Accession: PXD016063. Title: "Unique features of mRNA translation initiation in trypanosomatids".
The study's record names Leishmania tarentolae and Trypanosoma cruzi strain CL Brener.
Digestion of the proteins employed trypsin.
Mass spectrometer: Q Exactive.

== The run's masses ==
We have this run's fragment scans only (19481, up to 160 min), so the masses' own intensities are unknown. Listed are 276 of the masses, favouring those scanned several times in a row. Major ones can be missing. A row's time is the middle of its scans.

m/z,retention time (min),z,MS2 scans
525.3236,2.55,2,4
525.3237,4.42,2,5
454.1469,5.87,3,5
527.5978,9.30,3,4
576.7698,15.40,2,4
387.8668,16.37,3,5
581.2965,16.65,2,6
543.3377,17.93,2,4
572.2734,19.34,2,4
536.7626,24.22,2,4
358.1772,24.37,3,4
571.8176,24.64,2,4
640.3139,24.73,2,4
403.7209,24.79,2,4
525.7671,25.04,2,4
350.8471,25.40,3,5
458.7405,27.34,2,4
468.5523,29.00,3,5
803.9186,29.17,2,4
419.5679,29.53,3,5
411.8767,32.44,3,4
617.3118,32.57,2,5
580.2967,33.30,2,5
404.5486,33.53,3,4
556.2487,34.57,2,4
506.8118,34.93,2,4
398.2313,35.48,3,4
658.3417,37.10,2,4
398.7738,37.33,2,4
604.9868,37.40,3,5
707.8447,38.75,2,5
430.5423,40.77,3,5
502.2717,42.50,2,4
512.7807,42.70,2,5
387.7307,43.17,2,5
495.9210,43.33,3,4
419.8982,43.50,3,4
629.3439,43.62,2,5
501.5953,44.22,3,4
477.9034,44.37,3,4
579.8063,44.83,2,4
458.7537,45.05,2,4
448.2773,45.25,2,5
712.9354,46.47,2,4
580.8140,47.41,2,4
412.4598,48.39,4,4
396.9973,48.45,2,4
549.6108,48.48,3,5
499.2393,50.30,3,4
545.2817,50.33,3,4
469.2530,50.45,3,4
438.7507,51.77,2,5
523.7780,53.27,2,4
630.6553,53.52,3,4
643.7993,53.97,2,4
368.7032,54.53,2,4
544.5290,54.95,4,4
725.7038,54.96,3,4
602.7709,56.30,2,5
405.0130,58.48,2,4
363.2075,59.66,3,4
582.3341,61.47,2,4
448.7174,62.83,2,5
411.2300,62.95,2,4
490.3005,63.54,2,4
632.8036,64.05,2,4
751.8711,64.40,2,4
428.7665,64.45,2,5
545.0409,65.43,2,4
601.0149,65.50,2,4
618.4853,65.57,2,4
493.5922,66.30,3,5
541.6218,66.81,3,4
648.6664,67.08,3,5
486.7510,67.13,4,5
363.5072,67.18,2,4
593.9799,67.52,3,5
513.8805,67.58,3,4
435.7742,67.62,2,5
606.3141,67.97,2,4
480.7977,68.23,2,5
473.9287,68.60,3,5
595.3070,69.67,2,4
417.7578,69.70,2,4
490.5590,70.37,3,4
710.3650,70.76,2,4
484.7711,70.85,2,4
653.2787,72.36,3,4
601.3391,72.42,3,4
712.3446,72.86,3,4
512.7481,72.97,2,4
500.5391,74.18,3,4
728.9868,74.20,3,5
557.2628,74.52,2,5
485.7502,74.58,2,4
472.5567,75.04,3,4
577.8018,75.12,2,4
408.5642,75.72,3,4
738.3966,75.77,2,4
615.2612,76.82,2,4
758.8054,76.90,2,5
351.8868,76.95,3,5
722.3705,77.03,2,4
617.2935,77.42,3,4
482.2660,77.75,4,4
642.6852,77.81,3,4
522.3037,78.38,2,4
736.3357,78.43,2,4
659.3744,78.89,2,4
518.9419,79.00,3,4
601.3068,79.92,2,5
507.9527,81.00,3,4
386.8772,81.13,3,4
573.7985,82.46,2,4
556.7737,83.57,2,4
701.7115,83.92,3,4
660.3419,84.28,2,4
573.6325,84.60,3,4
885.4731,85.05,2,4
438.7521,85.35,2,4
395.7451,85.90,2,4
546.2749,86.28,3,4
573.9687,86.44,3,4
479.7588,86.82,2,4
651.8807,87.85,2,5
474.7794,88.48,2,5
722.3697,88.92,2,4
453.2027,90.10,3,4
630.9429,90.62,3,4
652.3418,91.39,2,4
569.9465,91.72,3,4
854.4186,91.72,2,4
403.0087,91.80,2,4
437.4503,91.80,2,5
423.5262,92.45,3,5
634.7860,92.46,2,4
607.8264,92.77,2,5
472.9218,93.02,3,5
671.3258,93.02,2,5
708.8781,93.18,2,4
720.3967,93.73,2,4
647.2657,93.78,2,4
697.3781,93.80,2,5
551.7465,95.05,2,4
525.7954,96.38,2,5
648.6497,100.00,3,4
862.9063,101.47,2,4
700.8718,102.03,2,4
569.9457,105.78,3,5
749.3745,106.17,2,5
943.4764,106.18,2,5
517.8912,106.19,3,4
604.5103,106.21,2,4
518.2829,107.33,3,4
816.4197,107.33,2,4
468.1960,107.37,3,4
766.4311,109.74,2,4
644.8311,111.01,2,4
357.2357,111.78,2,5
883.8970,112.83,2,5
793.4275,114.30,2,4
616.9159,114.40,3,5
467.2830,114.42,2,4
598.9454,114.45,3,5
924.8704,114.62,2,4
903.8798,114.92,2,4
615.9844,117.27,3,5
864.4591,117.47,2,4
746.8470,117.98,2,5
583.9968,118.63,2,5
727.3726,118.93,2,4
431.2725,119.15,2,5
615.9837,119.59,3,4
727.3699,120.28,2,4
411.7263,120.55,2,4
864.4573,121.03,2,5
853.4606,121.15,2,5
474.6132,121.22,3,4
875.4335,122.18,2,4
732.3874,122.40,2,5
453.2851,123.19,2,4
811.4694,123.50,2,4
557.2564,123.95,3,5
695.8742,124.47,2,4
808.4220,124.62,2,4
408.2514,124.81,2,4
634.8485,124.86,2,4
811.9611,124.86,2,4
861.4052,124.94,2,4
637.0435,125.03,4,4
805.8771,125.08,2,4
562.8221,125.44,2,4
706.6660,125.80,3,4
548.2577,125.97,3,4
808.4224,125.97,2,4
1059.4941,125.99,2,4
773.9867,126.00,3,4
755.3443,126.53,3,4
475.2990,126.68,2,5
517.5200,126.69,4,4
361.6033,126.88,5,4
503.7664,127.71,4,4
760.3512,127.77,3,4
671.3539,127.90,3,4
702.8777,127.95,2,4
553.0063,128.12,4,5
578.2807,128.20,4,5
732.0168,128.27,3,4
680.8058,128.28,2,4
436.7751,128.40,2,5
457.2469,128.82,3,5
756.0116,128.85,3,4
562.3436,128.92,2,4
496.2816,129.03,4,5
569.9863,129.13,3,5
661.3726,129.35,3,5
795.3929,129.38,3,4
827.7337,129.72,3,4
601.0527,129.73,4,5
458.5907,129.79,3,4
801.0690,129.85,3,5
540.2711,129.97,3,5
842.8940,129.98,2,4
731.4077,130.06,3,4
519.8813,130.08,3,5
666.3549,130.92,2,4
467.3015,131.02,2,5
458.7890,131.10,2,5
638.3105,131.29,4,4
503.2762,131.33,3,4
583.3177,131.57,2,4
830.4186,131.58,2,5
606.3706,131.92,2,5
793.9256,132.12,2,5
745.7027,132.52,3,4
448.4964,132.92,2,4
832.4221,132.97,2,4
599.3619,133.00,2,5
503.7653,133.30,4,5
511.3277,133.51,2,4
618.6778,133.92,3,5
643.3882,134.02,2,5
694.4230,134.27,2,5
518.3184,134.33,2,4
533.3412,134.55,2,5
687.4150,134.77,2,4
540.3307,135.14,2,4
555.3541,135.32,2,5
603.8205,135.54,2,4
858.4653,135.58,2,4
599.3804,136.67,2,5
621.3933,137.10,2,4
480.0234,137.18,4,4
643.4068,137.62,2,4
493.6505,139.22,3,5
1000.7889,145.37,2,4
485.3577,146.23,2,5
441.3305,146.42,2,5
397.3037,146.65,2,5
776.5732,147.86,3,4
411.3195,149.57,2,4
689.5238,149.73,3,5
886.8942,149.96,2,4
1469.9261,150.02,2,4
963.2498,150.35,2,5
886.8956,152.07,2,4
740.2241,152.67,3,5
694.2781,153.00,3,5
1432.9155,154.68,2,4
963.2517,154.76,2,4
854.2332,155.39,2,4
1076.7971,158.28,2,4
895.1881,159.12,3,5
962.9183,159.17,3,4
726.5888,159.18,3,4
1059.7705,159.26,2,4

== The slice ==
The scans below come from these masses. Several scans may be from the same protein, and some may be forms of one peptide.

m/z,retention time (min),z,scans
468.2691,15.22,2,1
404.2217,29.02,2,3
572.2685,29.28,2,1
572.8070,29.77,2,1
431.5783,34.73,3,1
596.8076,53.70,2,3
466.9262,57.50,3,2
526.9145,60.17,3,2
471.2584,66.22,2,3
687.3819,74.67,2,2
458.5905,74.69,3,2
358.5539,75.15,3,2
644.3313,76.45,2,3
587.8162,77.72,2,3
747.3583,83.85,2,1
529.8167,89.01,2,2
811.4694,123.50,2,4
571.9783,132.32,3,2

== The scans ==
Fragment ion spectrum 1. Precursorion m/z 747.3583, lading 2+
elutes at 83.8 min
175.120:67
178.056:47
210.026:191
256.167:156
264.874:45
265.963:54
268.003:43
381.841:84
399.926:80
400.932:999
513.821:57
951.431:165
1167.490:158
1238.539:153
Putative peptide: AAIASESFEEFHR
Confidence: fairly high, 85%
Lower-ranked matches: none found
Source protein: Major vault protein (Tc00.1047053508951.70, Q4D3P0, Trypanosoma cruzi)
Explained peaks:
| m/z | ion |
|---|---|
| 175.120 | y1+ |
| 256.167 | b3+ |
| 951.431 | y7+ |
| 1167.490 | y9+ |
| 1238.539 | y10+ |

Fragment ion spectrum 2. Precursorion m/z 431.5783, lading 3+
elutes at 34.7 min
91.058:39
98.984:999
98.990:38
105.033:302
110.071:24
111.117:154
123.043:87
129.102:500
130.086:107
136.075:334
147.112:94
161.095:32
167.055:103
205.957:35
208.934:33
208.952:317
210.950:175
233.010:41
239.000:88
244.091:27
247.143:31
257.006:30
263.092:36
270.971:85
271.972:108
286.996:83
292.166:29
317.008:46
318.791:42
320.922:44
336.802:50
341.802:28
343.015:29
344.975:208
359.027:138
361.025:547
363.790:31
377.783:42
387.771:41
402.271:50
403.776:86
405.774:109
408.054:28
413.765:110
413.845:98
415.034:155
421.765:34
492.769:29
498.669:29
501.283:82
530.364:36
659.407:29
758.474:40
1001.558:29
Putative peptide: YKNEVEKAALK
Confidence: fairly high, 90%
Lower-ranked matches: none found
Source protein: 40S ribosomal protein S16, putative (Tc00.1047053503899.20, Q4DEK4, Trypanosoma cruzi)
Explained peaks:
| m/z | ion |
|---|---|
| 129.102 | y1-H2O+ |
| 130.086 | y1-NH3+ |
| 136.075 | Y immonium |
| 147.112 | y1+ |
| 292.166 | b2+ |
| 402.271 | y4+ |
| 492.769 | y9-NH3++ |
| 501.283 | y9++ |
| 530.364 | y5+ |
| 659.407 | y6+ |
| 758.474 | y7+ |
| 1001.558 | y9+ |

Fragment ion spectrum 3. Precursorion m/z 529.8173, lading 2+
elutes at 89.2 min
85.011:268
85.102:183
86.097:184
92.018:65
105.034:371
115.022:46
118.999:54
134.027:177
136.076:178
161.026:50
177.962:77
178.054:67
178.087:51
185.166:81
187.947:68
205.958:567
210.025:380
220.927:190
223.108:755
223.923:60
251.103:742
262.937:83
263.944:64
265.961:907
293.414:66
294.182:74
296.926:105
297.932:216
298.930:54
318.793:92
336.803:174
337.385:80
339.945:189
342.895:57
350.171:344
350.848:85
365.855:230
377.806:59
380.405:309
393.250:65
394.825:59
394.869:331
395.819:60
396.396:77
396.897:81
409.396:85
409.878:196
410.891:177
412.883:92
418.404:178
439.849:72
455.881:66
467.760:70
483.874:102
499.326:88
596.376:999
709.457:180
Putative peptide: SYVLPPVVGK
Confidence: fairly high, 90%
Lower-ranked matches: none found
Source protein: Uncharacterized protein (Tc00.1047053506789.260, Q4DZW3, Trypanosoma cruzi)
Explained peaks:
| m/z | ion |
|---|---|
| 86.097 | L/I immonium |
| 136.076 | Y immonium |
| 223.108 | a2+ |
| 251.103 | b2+ |
| 294.182 | int. PPV |
| 350.171 | b3+ |
| 393.250 | int. PPVV |
| 499.326 | y5+ |
| 596.376 | y6+ |
| 709.457 | y7+ |

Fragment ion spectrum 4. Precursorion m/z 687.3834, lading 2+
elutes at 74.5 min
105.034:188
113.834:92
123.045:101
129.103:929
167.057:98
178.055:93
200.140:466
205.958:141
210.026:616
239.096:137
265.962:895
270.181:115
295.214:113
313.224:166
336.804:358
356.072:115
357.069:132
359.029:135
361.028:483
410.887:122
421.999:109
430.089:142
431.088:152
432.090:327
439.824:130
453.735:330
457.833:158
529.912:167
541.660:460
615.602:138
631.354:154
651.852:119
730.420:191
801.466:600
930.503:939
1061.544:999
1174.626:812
Putative peptide: AKIMEAVNVVGSR
Confidence: high, 99%
Lower-ranked matches: none found
Source protein: 40S ribosomal protein S16, putative (Tc00.1047053503899.20, Q4DEK4, Trypanosoma cruzi)
Explained peaks:
| m/z | ion |
|---|---|
| 200.140 | b2+ |
| 295.214 | b3-H2O+ |
| 313.224 | b3+ |
| 631.354 | y6+ |
| 730.420 | y7+ |
| 801.466 | y8+ |
| 930.503 | y9+ |
| 1061.544 | y10+ |
| 1174.626 | y11+ |

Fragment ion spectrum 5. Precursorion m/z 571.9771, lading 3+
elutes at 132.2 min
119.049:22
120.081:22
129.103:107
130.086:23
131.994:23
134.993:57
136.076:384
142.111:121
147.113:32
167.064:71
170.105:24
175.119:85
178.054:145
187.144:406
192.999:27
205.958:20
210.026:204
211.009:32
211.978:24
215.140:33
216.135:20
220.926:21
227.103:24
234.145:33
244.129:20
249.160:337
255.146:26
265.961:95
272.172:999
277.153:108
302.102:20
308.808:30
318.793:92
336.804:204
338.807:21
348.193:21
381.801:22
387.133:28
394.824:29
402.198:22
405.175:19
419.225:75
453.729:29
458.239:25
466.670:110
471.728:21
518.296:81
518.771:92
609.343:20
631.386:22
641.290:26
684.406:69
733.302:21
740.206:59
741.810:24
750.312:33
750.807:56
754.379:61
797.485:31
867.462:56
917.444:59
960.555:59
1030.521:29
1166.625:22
Putative peptide: YLAYDKYLLIADPR
Confidence: high, 99%
Lower-ranked matches: none found
Source protein: 40S ribosomal protein S16, putative (Tc00.1047053503899.20, Q4DEK4, Trypanosoma cruzi)
Explained peaks:
| m/z | ion |
|---|---|
| 136.076 | Y immonium |
| 175.119 | y1+ |
| 216.135 | int. DK-CO |
| 244.129 | int. DK |
| 249.160 | a2+ |
| 255.146 | y2-NH3+ |
| 272.172 | y2+ |
| 277.153 | b2+ |
| 348.193 | b3+ |
| 458.239 | y4+ |
| 684.406 | y6+ |
| 754.379 | b6+ |
| 797.485 | y7+ |
| 917.444 | b7+ |
| 960.555 | y8+ |
| 1030.521 | b8+ |

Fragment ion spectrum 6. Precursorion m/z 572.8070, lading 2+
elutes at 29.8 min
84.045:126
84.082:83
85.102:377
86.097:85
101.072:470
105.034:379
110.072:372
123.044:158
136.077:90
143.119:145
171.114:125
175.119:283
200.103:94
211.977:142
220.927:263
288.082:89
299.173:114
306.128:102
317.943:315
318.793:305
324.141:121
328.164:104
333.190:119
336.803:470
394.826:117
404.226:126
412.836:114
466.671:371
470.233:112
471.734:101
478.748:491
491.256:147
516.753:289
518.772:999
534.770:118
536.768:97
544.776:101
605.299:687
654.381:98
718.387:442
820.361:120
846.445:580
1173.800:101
Putative peptide: VAQQLNSAGTR
Confidence: high, 99%
Lower-ranked matches: none found
Source protein: 60S ribosomal protein L35, putative (Tc00.1047053509979.90, Q4E2E0, Trypanosoma cruzi)
Explained peaks:
| m/z | ion |
|---|---|
| 84.045 | Q-NH3 immonium |
| 86.097 | L/I immonium |
| 101.072 | Q immonium |
| 143.119 | a2+ |
| 171.114 | b2+ |
| 175.119 | y1+ |
| 299.173 | b3+ |
| 328.164 | int. AQQ |
| 333.190 | y3+ |
| 404.226 | y4+ |
| 478.748 | y9-H2O++ |
| 491.256 | y5+ |
| 605.299 | y6+ |
| 718.387 | y7+ |
| 846.445 | y8+ |

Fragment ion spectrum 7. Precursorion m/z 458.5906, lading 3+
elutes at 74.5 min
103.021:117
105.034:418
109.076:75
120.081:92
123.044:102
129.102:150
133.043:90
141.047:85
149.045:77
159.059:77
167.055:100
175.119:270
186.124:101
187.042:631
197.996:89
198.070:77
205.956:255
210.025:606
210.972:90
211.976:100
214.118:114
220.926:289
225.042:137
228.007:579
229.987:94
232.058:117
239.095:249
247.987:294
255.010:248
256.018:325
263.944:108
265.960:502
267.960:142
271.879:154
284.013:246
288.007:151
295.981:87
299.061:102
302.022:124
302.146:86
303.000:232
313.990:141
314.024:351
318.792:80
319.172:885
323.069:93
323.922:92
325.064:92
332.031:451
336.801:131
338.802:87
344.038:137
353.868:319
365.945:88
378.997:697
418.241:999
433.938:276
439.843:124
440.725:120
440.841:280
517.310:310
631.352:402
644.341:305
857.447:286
Putative peptide: AKIMEAVNVVGSR
Confidence: high, 99%
Lower-ranked matches: none found
Source protein: 40S ribosomal protein S16, putative (Tc00.1047053503899.20, Q4DEK4, Trypanosoma cruzi)
Explained peaks:
| m/z | ion |
|---|---|
| 175.119 | y1+ |
| 302.146 | y3-NH3+ |
| 319.172 | y3+ |
| 418.241 | y4+ |
| 517.310 | y5+ |
| 631.352 | y6+ |
| 644.341 | b6+ |
| 857.447 | b8+ |

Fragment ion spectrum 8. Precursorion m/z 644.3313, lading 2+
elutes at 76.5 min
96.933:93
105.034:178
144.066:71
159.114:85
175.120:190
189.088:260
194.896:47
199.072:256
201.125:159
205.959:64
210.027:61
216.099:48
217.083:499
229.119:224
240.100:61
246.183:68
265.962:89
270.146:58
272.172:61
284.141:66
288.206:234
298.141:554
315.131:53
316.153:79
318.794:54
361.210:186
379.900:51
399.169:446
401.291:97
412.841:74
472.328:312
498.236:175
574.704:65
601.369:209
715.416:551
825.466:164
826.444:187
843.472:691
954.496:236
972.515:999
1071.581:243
Putative peptide: DTVEQNEALLR
Confidence: high, 99%
Lower-ranked matches: none found
Source protein: Uncharacterized protein (Tc00.1047053506789.260, Q4DZW3, Trypanosoma cruzi)
Explained peaks:
| m/z | ion |
|---|---|
| 175.120 | y1+ |
| 189.088 | a2+ |
| 199.072 | b2-H2O+ |
| 201.125 | int. TV |
| 217.083 | b2+ |
| 229.119 | int. VE |
| 288.206 | y2+ |
| 298.141 | b3-H2O+ |
| 315.131 | int. NEA |
| 316.153 | b3+ |
| 401.291 | y3+ |
| 472.328 | y4+ |
| 601.369 | y5+ |
| 715.416 | y6+ |
| 825.466 | y7-H2O+ |
| 826.444 | y7-NH3+ |
| 843.472 | y7+ |
| 954.496 | y8-H2O+ |
| 972.515 | y8+ |
| 1071.581 | y9+ |

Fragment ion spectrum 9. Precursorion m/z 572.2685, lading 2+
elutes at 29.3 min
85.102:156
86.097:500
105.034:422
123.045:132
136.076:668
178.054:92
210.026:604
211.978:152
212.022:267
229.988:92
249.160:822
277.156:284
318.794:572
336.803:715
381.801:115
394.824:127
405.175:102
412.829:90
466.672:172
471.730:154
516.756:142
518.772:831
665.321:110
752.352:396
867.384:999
Putative peptide: LYDSSTNTSR
Confidence: fairly high, 90%
Lower-ranked matches: none found
Source protein: Major vault protein (Tc00.1047053508951.70, Q4D3P0, Trypanosoma cruzi)
Explained peaks:
| m/z | ion |
|---|---|
| 86.097 | L/I immonium |
| 136.076 | Y immonium |
| 249.160 | a2+ |
| 277.156 | b2+ |
| 665.321 | y6+ |
| 752.352 | y7+ |
| 867.384 | y8+ |

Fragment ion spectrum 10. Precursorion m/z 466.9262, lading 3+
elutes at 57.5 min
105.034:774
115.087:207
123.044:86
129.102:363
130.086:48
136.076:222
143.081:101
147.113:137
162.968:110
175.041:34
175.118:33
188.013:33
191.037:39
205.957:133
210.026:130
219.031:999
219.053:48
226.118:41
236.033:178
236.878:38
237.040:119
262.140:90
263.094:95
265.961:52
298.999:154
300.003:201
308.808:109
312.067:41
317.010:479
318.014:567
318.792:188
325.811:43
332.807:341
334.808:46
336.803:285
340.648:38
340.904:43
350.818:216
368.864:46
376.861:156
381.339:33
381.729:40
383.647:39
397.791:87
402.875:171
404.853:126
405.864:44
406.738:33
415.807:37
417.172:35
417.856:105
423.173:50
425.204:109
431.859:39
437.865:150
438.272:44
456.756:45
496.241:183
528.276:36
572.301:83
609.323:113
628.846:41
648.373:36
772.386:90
Putative peptide: AALKDKYLAYDK
Confidence: high, 99%
Lower-ranked matches: none found
Source protein: 40S ribosomal protein S16, putative (Tc00.1047053503899.20, Q4DEK4, Trypanosoma cruzi)
Explained peaks:
| m/z | ion |
|---|---|
| 115.087 | a2+ |
| 129.102 | y1-H2O+ |
| 130.086 | y1-NH3+ |
| 136.076 | Y immonium |
| 143.081 | b2+ |
| 147.113 | y1+ |
| 262.140 | y2+ |
| 425.204 | y3+ |
| 496.241 | y4+ |
| 572.301 | y9++ |
| 609.323 | y5+ |
| 628.846 | y10++ |
| 772.386 | y6+ |

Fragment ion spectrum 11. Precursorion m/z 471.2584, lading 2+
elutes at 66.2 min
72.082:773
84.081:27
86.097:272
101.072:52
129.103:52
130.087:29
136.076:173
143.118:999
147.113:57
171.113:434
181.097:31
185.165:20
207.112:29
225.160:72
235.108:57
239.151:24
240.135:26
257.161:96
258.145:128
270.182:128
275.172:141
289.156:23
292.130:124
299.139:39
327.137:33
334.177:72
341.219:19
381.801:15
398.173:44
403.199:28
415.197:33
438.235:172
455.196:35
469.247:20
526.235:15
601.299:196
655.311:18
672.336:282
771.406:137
Putative peptide: GLVAYYQK
Confidence: high, 99%
Lower-ranked matches: none found
Source protein: 40S ribosomal protein S16, putative (Tc00.1047053503899.20, Q4DEK4, Trypanosoma cruzi)
Explained peaks:
| m/z | ion |
|---|---|
| 72.082 | V immonium |
| 84.081 | K-NH3 immonium |
| 86.097 | L/I immonium |
| 101.072 | Q immonium |
| 129.103 | y1-H2O+ |
| 130.087 | y1-NH3+ |
| 136.076 | Y immonium |
| 143.118 | a2+ |
| 147.113 | y1+ |
| 171.113 | b2+ |
| 207.112 | int. AY-CO |
| 235.108 | int. AY |
| 257.161 | y2-H2O+ |
| 258.145 | y2-NH3+ |
| 270.182 | b3+ |
| 275.172 | y2+ |
| 292.130 | int. YQ |
| 299.139 | int. YY-CO |
| 327.137 | int. YY |
| 334.177 | int. VAY |
| 341.219 | b4+ |
| 398.173 | int. AYY |
| 438.235 | y3+ |
| 455.196 | int. YYQ |
| 526.235 | int. AYYQ |
| 601.299 | y4+ |
| 655.311 | y5-NH3+ |
| 672.336 | y5+ |
| 771.406 | y6+ |

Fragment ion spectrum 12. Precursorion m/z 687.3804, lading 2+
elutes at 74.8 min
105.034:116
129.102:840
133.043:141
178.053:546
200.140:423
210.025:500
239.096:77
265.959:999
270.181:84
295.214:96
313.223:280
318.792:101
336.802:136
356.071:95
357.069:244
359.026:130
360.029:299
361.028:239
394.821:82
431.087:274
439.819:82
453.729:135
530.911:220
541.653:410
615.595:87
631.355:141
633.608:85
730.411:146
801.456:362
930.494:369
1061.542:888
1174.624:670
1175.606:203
Same precursor as scan 4 and at about the same time. Recurring here: that scan's b2+, b3+, y6+, y8+, y9+, y10+ and y11+.
Putative peptide: AKIMEAVNVVGSR
Confidence: high, 99%
Lower-ranked matches: none found
Source protein: 40S ribosomal protein S16, putative (Tc00.1047053503899.20, Q4DEK4, Trypanosoma cruzi)
Explained peaks:
| m/z | ion |
|---|---|
| 200.140 | b2+ |
| 295.214 | b3-H2O+ |
| 313.223 | b3+ |
| 631.355 | y6+ |
| 801.456 | y8+ |
| 930.494 | y9+ |
| 1061.542 | y10+ |
| 1174.624 | y11+ |

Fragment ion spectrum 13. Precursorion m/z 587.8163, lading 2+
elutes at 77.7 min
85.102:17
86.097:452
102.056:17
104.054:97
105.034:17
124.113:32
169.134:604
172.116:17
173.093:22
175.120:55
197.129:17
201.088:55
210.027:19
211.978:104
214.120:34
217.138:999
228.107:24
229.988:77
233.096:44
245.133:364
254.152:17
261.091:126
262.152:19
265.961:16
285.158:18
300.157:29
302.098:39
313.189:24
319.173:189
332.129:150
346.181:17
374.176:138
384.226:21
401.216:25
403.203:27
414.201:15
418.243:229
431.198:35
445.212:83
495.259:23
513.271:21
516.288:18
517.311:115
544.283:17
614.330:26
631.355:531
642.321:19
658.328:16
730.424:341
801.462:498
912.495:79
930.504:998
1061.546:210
Compared with scan 12, the neutral mass is about 199.13 Da lighter. Shared peaks include scan 12's y6+, y8+, y9+ and y10+.
Putative peptide: IMEAVNVVGSR
Confidence: high, 99%
Lower-ranked matches: none found
Source protein: 40S ribosomal protein S16, putative (Tc00.1047053503899.20, Q4DEK4, Trypanosoma cruzi)
Explained peaks:
| m/z | ion |
|---|---|
| 86.097 | L/I immonium |
| 102.056 | E immonium |
| 104.054 | M immonium |
| 173.093 | int. EA-CO |
| 175.120 | y1+ |
| 201.088 | int. EA |
| 214.120 | int. VN |
| 217.138 | a2+ |
| 233.096 | int. ME-CO |
| 245.133 | b2+ |
| 261.091 | int. ME |
| 262.152 | y2+ |
| 285.158 | int. AVN |
| 300.157 | int. EAV |
| 313.189 | int. VNV |
| 319.173 | y3+ |
| 332.129 | int. MEA |
| 346.181 | a3+ |
| 374.176 | b3+ |
| 384.226 | int. AVNV |
| 401.216 | y4-NH3+ |
| 414.201 | int. EAVN |
| 418.243 | y4+ |
| 431.198 | int. MEAV |
| 445.212 | b4+ |
| 516.288 | a5+ |
| 517.311 | y5+ |
| 544.283 | b5+ |
| 614.330 | y6-NH3+ |
| 631.355 | y6+ |
| 658.328 | b6+ |
| 730.424 | y7+ |
| 801.462 | y8+ |
| 912.495 | y9-H2O+ |
| 930.504 | y9+ |
| 1061.546 | y10+ |

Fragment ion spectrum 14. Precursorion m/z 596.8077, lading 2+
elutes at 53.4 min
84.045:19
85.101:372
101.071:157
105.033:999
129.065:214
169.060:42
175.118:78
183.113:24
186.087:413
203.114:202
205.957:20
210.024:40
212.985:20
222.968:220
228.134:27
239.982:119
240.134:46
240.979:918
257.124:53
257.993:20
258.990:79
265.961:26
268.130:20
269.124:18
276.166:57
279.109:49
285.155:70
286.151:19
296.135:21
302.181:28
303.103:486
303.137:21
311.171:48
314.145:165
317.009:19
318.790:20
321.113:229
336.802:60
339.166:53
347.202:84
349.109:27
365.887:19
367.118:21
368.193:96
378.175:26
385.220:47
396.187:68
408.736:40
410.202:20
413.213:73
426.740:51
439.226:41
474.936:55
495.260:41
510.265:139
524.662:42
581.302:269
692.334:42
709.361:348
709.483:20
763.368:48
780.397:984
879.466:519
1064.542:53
Putative peptide: GAGQVAQAYATR
Confidence: high, 99%
Lower-ranked matches: none found
Source protein: 40S ribosomal protein S16, putative (Tc00.1047053503899.20, Q4DEK4, Trypanosoma cruzi)
Explained peaks:
| m/z | ion |
|---|---|
| 84.045 | Q-NH3 immonium |
| 101.071 | a2+ |
| 129.065 | b2+ |
| 175.118 | y1+ |
| 186.087 | b3+ |
| 228.134 | int. QV |
| 257.124 | int. AGQ |
| 276.166 | y2+ |
| 285.155 | int. GQV |
| 286.151 | a4+ |
| 296.135 | b4-H2O+ |
| 314.145 | b4+ |
| 347.202 | y3+ |
| 385.220 | a5+ |
| 396.187 | b5-NH3+ |
| 413.213 | b5+ |
| 495.260 | y9-H2O++ |
| 510.265 | y4+ |
| 581.302 | y5+ |
| 692.334 | y6-NH3+ |
| 709.361 | y6+ |
| 763.368 | y7-NH3+ |
| 780.397 | y7+ |
| 879.466 | y8+ |
| 1064.542 | y10+ |

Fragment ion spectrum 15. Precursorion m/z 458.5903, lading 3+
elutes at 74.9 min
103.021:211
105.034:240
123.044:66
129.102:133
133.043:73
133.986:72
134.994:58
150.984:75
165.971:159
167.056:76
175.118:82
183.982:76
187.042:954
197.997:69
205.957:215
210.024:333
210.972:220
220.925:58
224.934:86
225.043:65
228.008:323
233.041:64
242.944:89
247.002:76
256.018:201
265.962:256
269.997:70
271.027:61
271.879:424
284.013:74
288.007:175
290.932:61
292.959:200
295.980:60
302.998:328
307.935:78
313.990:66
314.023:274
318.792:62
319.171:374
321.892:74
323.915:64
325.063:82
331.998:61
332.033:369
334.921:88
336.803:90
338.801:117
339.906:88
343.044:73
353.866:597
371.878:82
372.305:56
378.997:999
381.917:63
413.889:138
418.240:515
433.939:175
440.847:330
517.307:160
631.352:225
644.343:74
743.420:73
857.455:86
Same precursor as scan 7 and at about the same time. Recurring here: scan 7's b6+, b8+, y1+, y3+, y4+, y5+ and y6+.
Putative peptide: AKIMEAVNVVGSR
Confidence: fairly high, 90%
Lower-ranked matches: none found
Source protein: 40S ribosomal protein S16, putative (Tc00.1047053503899.20, Q4DEK4, Trypanosoma cruzi)
Explained peaks:
| m/z | ion |
|---|---|
| 175.118 | y1+ |
| 319.171 | y3+ |
| 418.240 | y4+ |
| 517.307 | y5+ |
| 631.352 | y6+ |
| 644.343 | b6+ |
| 857.455 | b8+ |

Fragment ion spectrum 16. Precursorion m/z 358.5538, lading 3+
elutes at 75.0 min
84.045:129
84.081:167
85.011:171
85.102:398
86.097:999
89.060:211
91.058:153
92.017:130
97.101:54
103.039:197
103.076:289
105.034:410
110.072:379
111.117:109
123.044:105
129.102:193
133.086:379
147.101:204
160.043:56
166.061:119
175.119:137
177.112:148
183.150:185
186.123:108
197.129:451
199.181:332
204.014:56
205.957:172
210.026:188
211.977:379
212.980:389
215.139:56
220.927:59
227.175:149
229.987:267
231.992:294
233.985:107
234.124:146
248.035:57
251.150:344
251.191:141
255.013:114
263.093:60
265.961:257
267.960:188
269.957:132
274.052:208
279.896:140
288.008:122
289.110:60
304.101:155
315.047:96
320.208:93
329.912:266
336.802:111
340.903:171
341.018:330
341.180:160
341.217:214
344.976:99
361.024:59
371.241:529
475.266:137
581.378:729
Putative peptide: ELLHPLPVR
Confidence: medium, 75%
Lower-ranked matches: none found
Source protein: Uncharacterized protein (Tc00.1047053506789.260, Q4DZW3, Trypanosoma cruzi), if the peptide is right
Explained peaks:
| m/z | ion |
|---|---|
| 84.045 | E-H2O immonium |
| 86.097 | L/I immonium |
| 110.072 | H immonium |
| 175.119 | y1+ |
| 186.123 | y3++ |
| 215.139 | a2+ |
| 371.241 | y3+ |
| 475.266 | b4-H2O+ |
| 581.378 | y5+ |

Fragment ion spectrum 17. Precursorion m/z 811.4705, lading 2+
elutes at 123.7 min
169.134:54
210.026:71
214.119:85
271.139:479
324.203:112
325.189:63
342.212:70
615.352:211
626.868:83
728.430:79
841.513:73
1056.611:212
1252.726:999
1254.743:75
Putative peptide: VNGVPVSQILPETLR
Confidence: high, 99%
Lower-ranked matches: none found
Source protein: 40S ribosomal protein S16, putative (Tc00.1047053503899.20, Q4DEK4, Trypanosoma cruzi)
Explained peaks:
| m/z | ion |
|---|---|
| 214.119 | b2+ |
| 271.139 | b3+ |
| 615.352 | y5+ |
| 626.868 | y11++ |
| 728.430 | y6+ |
| 841.513 | y7+ |
| 1056.611 | y9+ |
| 1252.726 | y11+ |

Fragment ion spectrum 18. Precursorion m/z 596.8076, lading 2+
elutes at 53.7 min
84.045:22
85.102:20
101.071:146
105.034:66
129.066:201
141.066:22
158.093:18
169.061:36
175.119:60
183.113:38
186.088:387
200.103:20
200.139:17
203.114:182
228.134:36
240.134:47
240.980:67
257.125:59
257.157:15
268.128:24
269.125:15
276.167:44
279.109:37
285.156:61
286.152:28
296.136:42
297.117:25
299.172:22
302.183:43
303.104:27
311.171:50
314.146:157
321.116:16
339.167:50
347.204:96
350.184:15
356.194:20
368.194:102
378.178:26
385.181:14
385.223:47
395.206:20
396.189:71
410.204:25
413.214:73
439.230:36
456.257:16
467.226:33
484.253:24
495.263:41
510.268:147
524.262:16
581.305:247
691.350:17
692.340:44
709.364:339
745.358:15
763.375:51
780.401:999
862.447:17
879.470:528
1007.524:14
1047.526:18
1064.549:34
The same precursor as scan 14 and at about the same time. Recurring here: that scan's y2+, y3+, y4+, y5+, y6+, y7+, y8+ and y10+.
Putative peptide: GAGQVAQAYATR
Confidence: high, 99%
Lower-ranked matches: none found
Source protein: 40S ribosomal protein S16, putative (Tc00.1047053503899.20, Q4DEK4, Trypanosoma cruzi)
Explained peaks:
| m/z | ion |
|---|---|
| 84.045 | Q-NH3 immonium |
| 101.071 | a2+ |
| 129.066 | b2+ |
| 158.093 | a3+ |
| 175.119 | y1+ |
| 186.088 | b3+ |
| 200.103 | int. AQ |
| 200.139 | int. QV-CO |
| 228.134 | int. QV |
| 257.125 | int. AGQ |
| 276.167 | y2+ |
| 285.156 | int. GQV |
| 286.152 | a4+ |
| 296.136 | b4-H2O+ |
| 297.117 | b4-NH3+ |
| 299.172 | int. QVA |
| 314.146 | b4+ |
| 347.204 | y3+ |
| 356.194 | int. AGQV |
| 395.206 | b5-H2O+ |
| 396.189 | b5-NH3+ |
| 413.214 | b5+ |
| 456.257 | a6+ |
| 467.226 | b6-NH3+ |
| 484.253 | b6+ |
| 495.263 | y9-H2O++ |
| 510.268 | y4+ |
| 524.262 | y10-NH3++ |
| 581.305 | y5+ |
| 691.350 | y6-H2O+ |
| 692.340 | y6-NH3+ |
| 709.364 | y6+ |
| 763.375 | y7-NH3+ |
| 780.401 | y7+ |
| 862.447 | y8-NH3+ |
| 879.470 | y8+ |
| 1007.524 | y9+ |
| 1047.526 | y10-NH3+ |
| 1064.549 | y10+ |

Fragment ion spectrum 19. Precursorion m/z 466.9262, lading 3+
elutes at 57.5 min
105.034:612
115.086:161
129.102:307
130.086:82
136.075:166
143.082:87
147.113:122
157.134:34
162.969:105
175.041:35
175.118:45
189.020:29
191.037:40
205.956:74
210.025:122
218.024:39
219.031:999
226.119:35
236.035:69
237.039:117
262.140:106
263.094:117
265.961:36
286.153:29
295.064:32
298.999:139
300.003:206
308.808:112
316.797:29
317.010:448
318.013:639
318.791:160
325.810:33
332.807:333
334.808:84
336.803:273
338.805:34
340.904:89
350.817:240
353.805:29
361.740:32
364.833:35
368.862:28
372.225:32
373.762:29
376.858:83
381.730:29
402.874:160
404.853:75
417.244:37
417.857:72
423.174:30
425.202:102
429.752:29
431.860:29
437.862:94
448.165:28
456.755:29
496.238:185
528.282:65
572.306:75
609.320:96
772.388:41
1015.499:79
Same precursor as scan 10 and at about the same time. Shared peaks include scan 10's b2+, y1+, y2+, y3+, y4+, y5+, y6+ and y9++.
Putative peptide: AALKDKYLAYDK
Confidence: high, 99%
Lower-ranked matches: none found
Source protein: 40S ribosomal protein S16, putative (Tc00.1047053503899.20, Q4DEK4, Trypanosoma cruzi)
Explained peaks:
| m/z | ion |
|---|---|
| 115.086 | a2+ |
| 129.102 | y1-H2O+ |
| 130.086 | y1-NH3+ |
| 136.075 | Y immonium |
| 143.082 | b2+ |
| 147.113 | y1+ |
| 262.140 | y2+ |
| 425.202 | y3+ |
| 496.238 | y4+ |
| 572.306 | y9++ |
| 609.320 | y5+ |
| 772.388 | y6+ |

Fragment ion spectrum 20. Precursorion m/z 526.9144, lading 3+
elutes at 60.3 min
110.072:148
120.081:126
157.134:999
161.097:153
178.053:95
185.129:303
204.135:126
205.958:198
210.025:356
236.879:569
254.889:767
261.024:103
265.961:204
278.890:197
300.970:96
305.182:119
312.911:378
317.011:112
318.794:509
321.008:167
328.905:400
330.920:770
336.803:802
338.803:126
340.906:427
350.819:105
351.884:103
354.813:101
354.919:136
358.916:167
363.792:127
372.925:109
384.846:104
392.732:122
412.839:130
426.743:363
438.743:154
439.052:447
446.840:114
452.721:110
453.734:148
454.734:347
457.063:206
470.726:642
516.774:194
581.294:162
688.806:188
Putative peptide: ALEDHTTTEEFTGK
Confidence: fairly high, 90%
Lower-ranked matches: none found
Source protein: Major vault protein (Tc00.1047053508951.70, Q4D3P0, Trypanosoma cruzi)
Explained peaks:
| m/z | ion |
|---|---|
| 110.072 | H immonium |
| 120.081 | F immonium |
| 157.134 | a2+ |
| 185.129 | b2+ |
| 204.135 | y2+ |
| 305.182 | y3+ |
| 581.294 | y5+ |
| 688.806 | y12-H2O++ |

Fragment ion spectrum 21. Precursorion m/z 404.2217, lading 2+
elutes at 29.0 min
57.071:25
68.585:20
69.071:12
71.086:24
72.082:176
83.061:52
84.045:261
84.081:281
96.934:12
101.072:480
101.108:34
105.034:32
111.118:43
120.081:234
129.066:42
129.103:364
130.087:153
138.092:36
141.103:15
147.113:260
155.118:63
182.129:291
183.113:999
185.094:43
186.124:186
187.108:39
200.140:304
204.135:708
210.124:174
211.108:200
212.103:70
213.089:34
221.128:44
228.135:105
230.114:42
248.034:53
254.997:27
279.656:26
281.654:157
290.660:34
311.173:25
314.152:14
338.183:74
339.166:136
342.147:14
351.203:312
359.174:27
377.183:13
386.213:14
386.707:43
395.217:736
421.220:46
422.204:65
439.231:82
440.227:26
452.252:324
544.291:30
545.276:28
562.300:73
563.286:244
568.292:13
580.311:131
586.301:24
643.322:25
Putative peptide: QVQTFGK
Confidence: high, 99%
Lower-ranked matches: none found
Source protein: 40S ribosomal protein S16, putative (Tc00.1047053503899.20, Q4DEK4, Trypanosoma cruzi)
Explained peaks:
| m/z | ion |
|---|---|
| 72.082 | V immonium |
| 84.045 | Q-NH3 immonium |
| 84.081 | K-NH3 immonium |
| 101.072 | a1+ |
| 101.108 | K immonium |
| 120.081 | F immonium |
| 129.103 | y1-H2O+ |
| 130.087 | y1-NH3+ |
| 147.113 | y1+ |
| 186.124 | y2-H2O+ |
| 187.108 | y2-NH3+ |
| 200.140 | a2+ |
| 204.135 | y2+ |
| 210.124 | b2-H2O+ |
| 211.108 | b2-NH3+ |
| 212.103 | int. QT-H2O |
| 228.135 | b2+ |
| 230.114 | int. QT |
| 281.654 | y5-H2O++ |
| 290.660 | y5++ |
| 338.183 | b3-H2O+ |
| 339.166 | b3-NH3+ |
| 351.203 | y3+ |
| 359.174 | int. QTF-H2O |
| 377.183 | int. QTF |
| 395.217 | p-H2O++ |
| 439.231 | b4-H2O+ |
| 452.252 | y4+ |
| 562.300 | y5-H2O+ |
| 563.286 | y5-NH3+ |
| 580.311 | y5+ |
| 586.301 | b5-H2O+ |
| 643.322 | b6-H2O+ |

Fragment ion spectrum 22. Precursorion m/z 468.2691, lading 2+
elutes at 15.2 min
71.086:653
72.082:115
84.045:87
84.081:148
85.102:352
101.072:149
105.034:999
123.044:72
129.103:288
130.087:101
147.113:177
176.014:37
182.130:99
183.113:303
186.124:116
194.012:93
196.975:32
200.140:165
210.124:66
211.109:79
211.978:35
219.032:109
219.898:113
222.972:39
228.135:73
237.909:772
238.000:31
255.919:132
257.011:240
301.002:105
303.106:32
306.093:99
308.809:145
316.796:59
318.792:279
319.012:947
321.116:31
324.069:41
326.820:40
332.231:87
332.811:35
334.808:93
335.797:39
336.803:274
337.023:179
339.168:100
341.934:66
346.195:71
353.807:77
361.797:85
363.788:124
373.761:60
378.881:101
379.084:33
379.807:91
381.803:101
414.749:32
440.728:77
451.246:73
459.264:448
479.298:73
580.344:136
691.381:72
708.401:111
Relative to scan 21, this peptide measures about 128.09 Da heavier. Shared peaks include that scan's b2+ and y1+. Moved by the same mass: scan 21's y2+ to 332.231 (y3+ here), y3+ to 479.298 (y4+ here), y4+ to 580.344 (y5+ here), y5+ to 708.401 (y6+ here).
Putative peptide: QVQTFGKK
Confidence: high, 99%
Lower-ranked matches: none found
Source protein: 40S ribosomal protein S16, putative (Tc00.1047053503899.20, Q4DEK4, Trypanosoma cruzi)
Explained peaks:
| m/z | ion |
|---|---|
| 72.082 | V immonium |
| 84.045 | Q-NH3 immonium |
| 84.081 | K-NH3 immonium |
| 101.072 | a1+ |
| 129.103 | y1-H2O+ |
| 130.087 | y1-NH3+ |
| 147.113 | y1+ |
| 200.140 | a2+ |
| 210.124 | b2-H2O+ |
| 211.109 | b2-NH3+ |
| 228.135 | b2+ |
| 332.231 | y3+ |
| 339.168 | b3-NH3+ |
| 346.195 | y6-NH3++ |
| 459.264 | p-H2O++ |
| 479.298 | y4+ |
| 580.344 | y5+ |
| 691.381 | y6-NH3+ |
| 708.401 | y6+ |

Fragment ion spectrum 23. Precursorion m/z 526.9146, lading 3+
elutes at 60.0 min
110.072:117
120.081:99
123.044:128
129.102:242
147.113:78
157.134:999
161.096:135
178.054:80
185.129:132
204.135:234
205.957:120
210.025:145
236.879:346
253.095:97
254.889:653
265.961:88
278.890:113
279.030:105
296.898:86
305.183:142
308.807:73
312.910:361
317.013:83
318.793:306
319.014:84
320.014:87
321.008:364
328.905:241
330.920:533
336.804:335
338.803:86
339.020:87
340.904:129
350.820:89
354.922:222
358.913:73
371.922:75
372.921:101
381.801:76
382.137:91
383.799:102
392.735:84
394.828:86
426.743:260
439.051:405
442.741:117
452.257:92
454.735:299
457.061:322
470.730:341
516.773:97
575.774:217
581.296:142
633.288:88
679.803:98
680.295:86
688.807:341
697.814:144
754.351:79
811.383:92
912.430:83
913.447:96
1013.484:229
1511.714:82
Same precursor as scan 20 and at about the same time. Recurring here: scan 20's b2+, y2+, y3+ and y5+.
Putative peptide: ALEDHTTTEEFTGK
Confidence: high, 99%
Lower-ranked matches: none found
Source protein: Major vault protein (Tc00.1047053508951.70, Q4D3P0, Trypanosoma cruzi)
Explained peaks:
| m/z | ion |
|---|---|
| 110.072 | H immonium |
| 120.081 | F immonium |
| 129.102 | y1-H2O+ |
| 147.113 | y1+ |
| 157.134 | a2+ |
| 185.129 | b2+ |
| 204.135 | y2+ |
| 305.183 | y3+ |
| 382.137 | int. EDH |
| 452.257 | y4+ |
| 575.774 | y10++ |
| 581.296 | y5+ |
| 633.288 | y11++ |
| 688.807 | y12-H2O++ |
| 697.814 | y12++ |
| 754.351 | y13++ |
| 811.383 | y7+ |
| 912.430 | y8+ |
| 1013.484 | y9+ |

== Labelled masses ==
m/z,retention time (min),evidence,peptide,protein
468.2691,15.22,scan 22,QVQTFGKK,"40S ribosomal protein S16, putative (Q4DEK4)"
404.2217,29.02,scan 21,QVQTFGK,"40S ribosomal protein S16, putative (Q4DEK4)"
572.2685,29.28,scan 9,LYDSSTNTSR,Major vault protein (Q4D3P0)
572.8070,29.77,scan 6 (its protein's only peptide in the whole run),VAQQLNSAGTR,"60S ribosomal protein L35, putative (Q4E2E0) (rests on one peptide)"
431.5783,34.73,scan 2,YKNEVEKAALK,"40S ribosomal protein S16, putative (Q4DEK4)"
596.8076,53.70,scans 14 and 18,GAGQVAQAYATR,"40S ribosomal protein S16, putative (Q4DEK4)"
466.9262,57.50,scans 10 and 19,AALKDKYLAYDK,"40S ribosomal protein S16, putative (Q4DEK4)"
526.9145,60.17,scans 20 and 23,ALEDHTTTEEFTGK,Major vault protein (Q4D3P0)
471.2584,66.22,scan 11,GLVAYYQK,"40S ribosomal protein S16, putative (Q4DEK4)"
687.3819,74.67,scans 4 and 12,AKIMEAVNVVGSR,"40S ribosomal protein S16, putative (Q4DEK4)"
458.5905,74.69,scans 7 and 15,AKIMEAVNVVGSR,"40S ribosomal protein S16, putative (Q4DEK4)"
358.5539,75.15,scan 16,ELLHPLPVR (uncertain),"Uncharacterized protein (Q4DZW3), if the peptide is right"
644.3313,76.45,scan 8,DTVEQNEALLR,Uncharacterized protein (Q4DZW3)
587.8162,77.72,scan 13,IMEAVNVVGSR,"40S ribosomal protein S16, putative (Q4DEK4)"
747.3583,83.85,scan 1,AAIASESFEEFHR,Major vault protein (Q4D3P0)
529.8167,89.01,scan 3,SYVLPPVVGK,Uncharacterized protein (Q4DZW3)
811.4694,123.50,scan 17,VNGVPVSQILPETLR,"40S ribosomal protein S16, putative (Q4DEK4)"
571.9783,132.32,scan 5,YLAYDKYLLIADPR,"40S ribosomal protein S16, putative (Q4DEK4)"

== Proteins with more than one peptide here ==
- Scans 1, 9, 20 and 23: 3 peptides of Major vault protein (Tc00.1047053508951.70, Q4D3P0, Trypanosoma cruzi). These scans cover residues 135-148, 480-489 and 589-601 of its 857 residues.
- Scans 2, 4, 5, 7, 10, 11, 12, 13, 14, 15, 17, 18, 19, 21 and 22: 10 peptides of 40S ribosomal protein S16, putative (Tc00.1047053503899.20, Q4DEK4, Trypanosoma cruzi). These scans cover residues 11-18, 37-64, 77-88 and 94-128 of its 149 residues.
- Scans 3 and 8: 2 peptides of Uncharacterized protein (Tc00.1047053506789.260, Q4DZW3, Trypanosoma cruzi). These scans cover residues 35-45 and 53-62 of its 156 residues. Scan 16 may belong here too.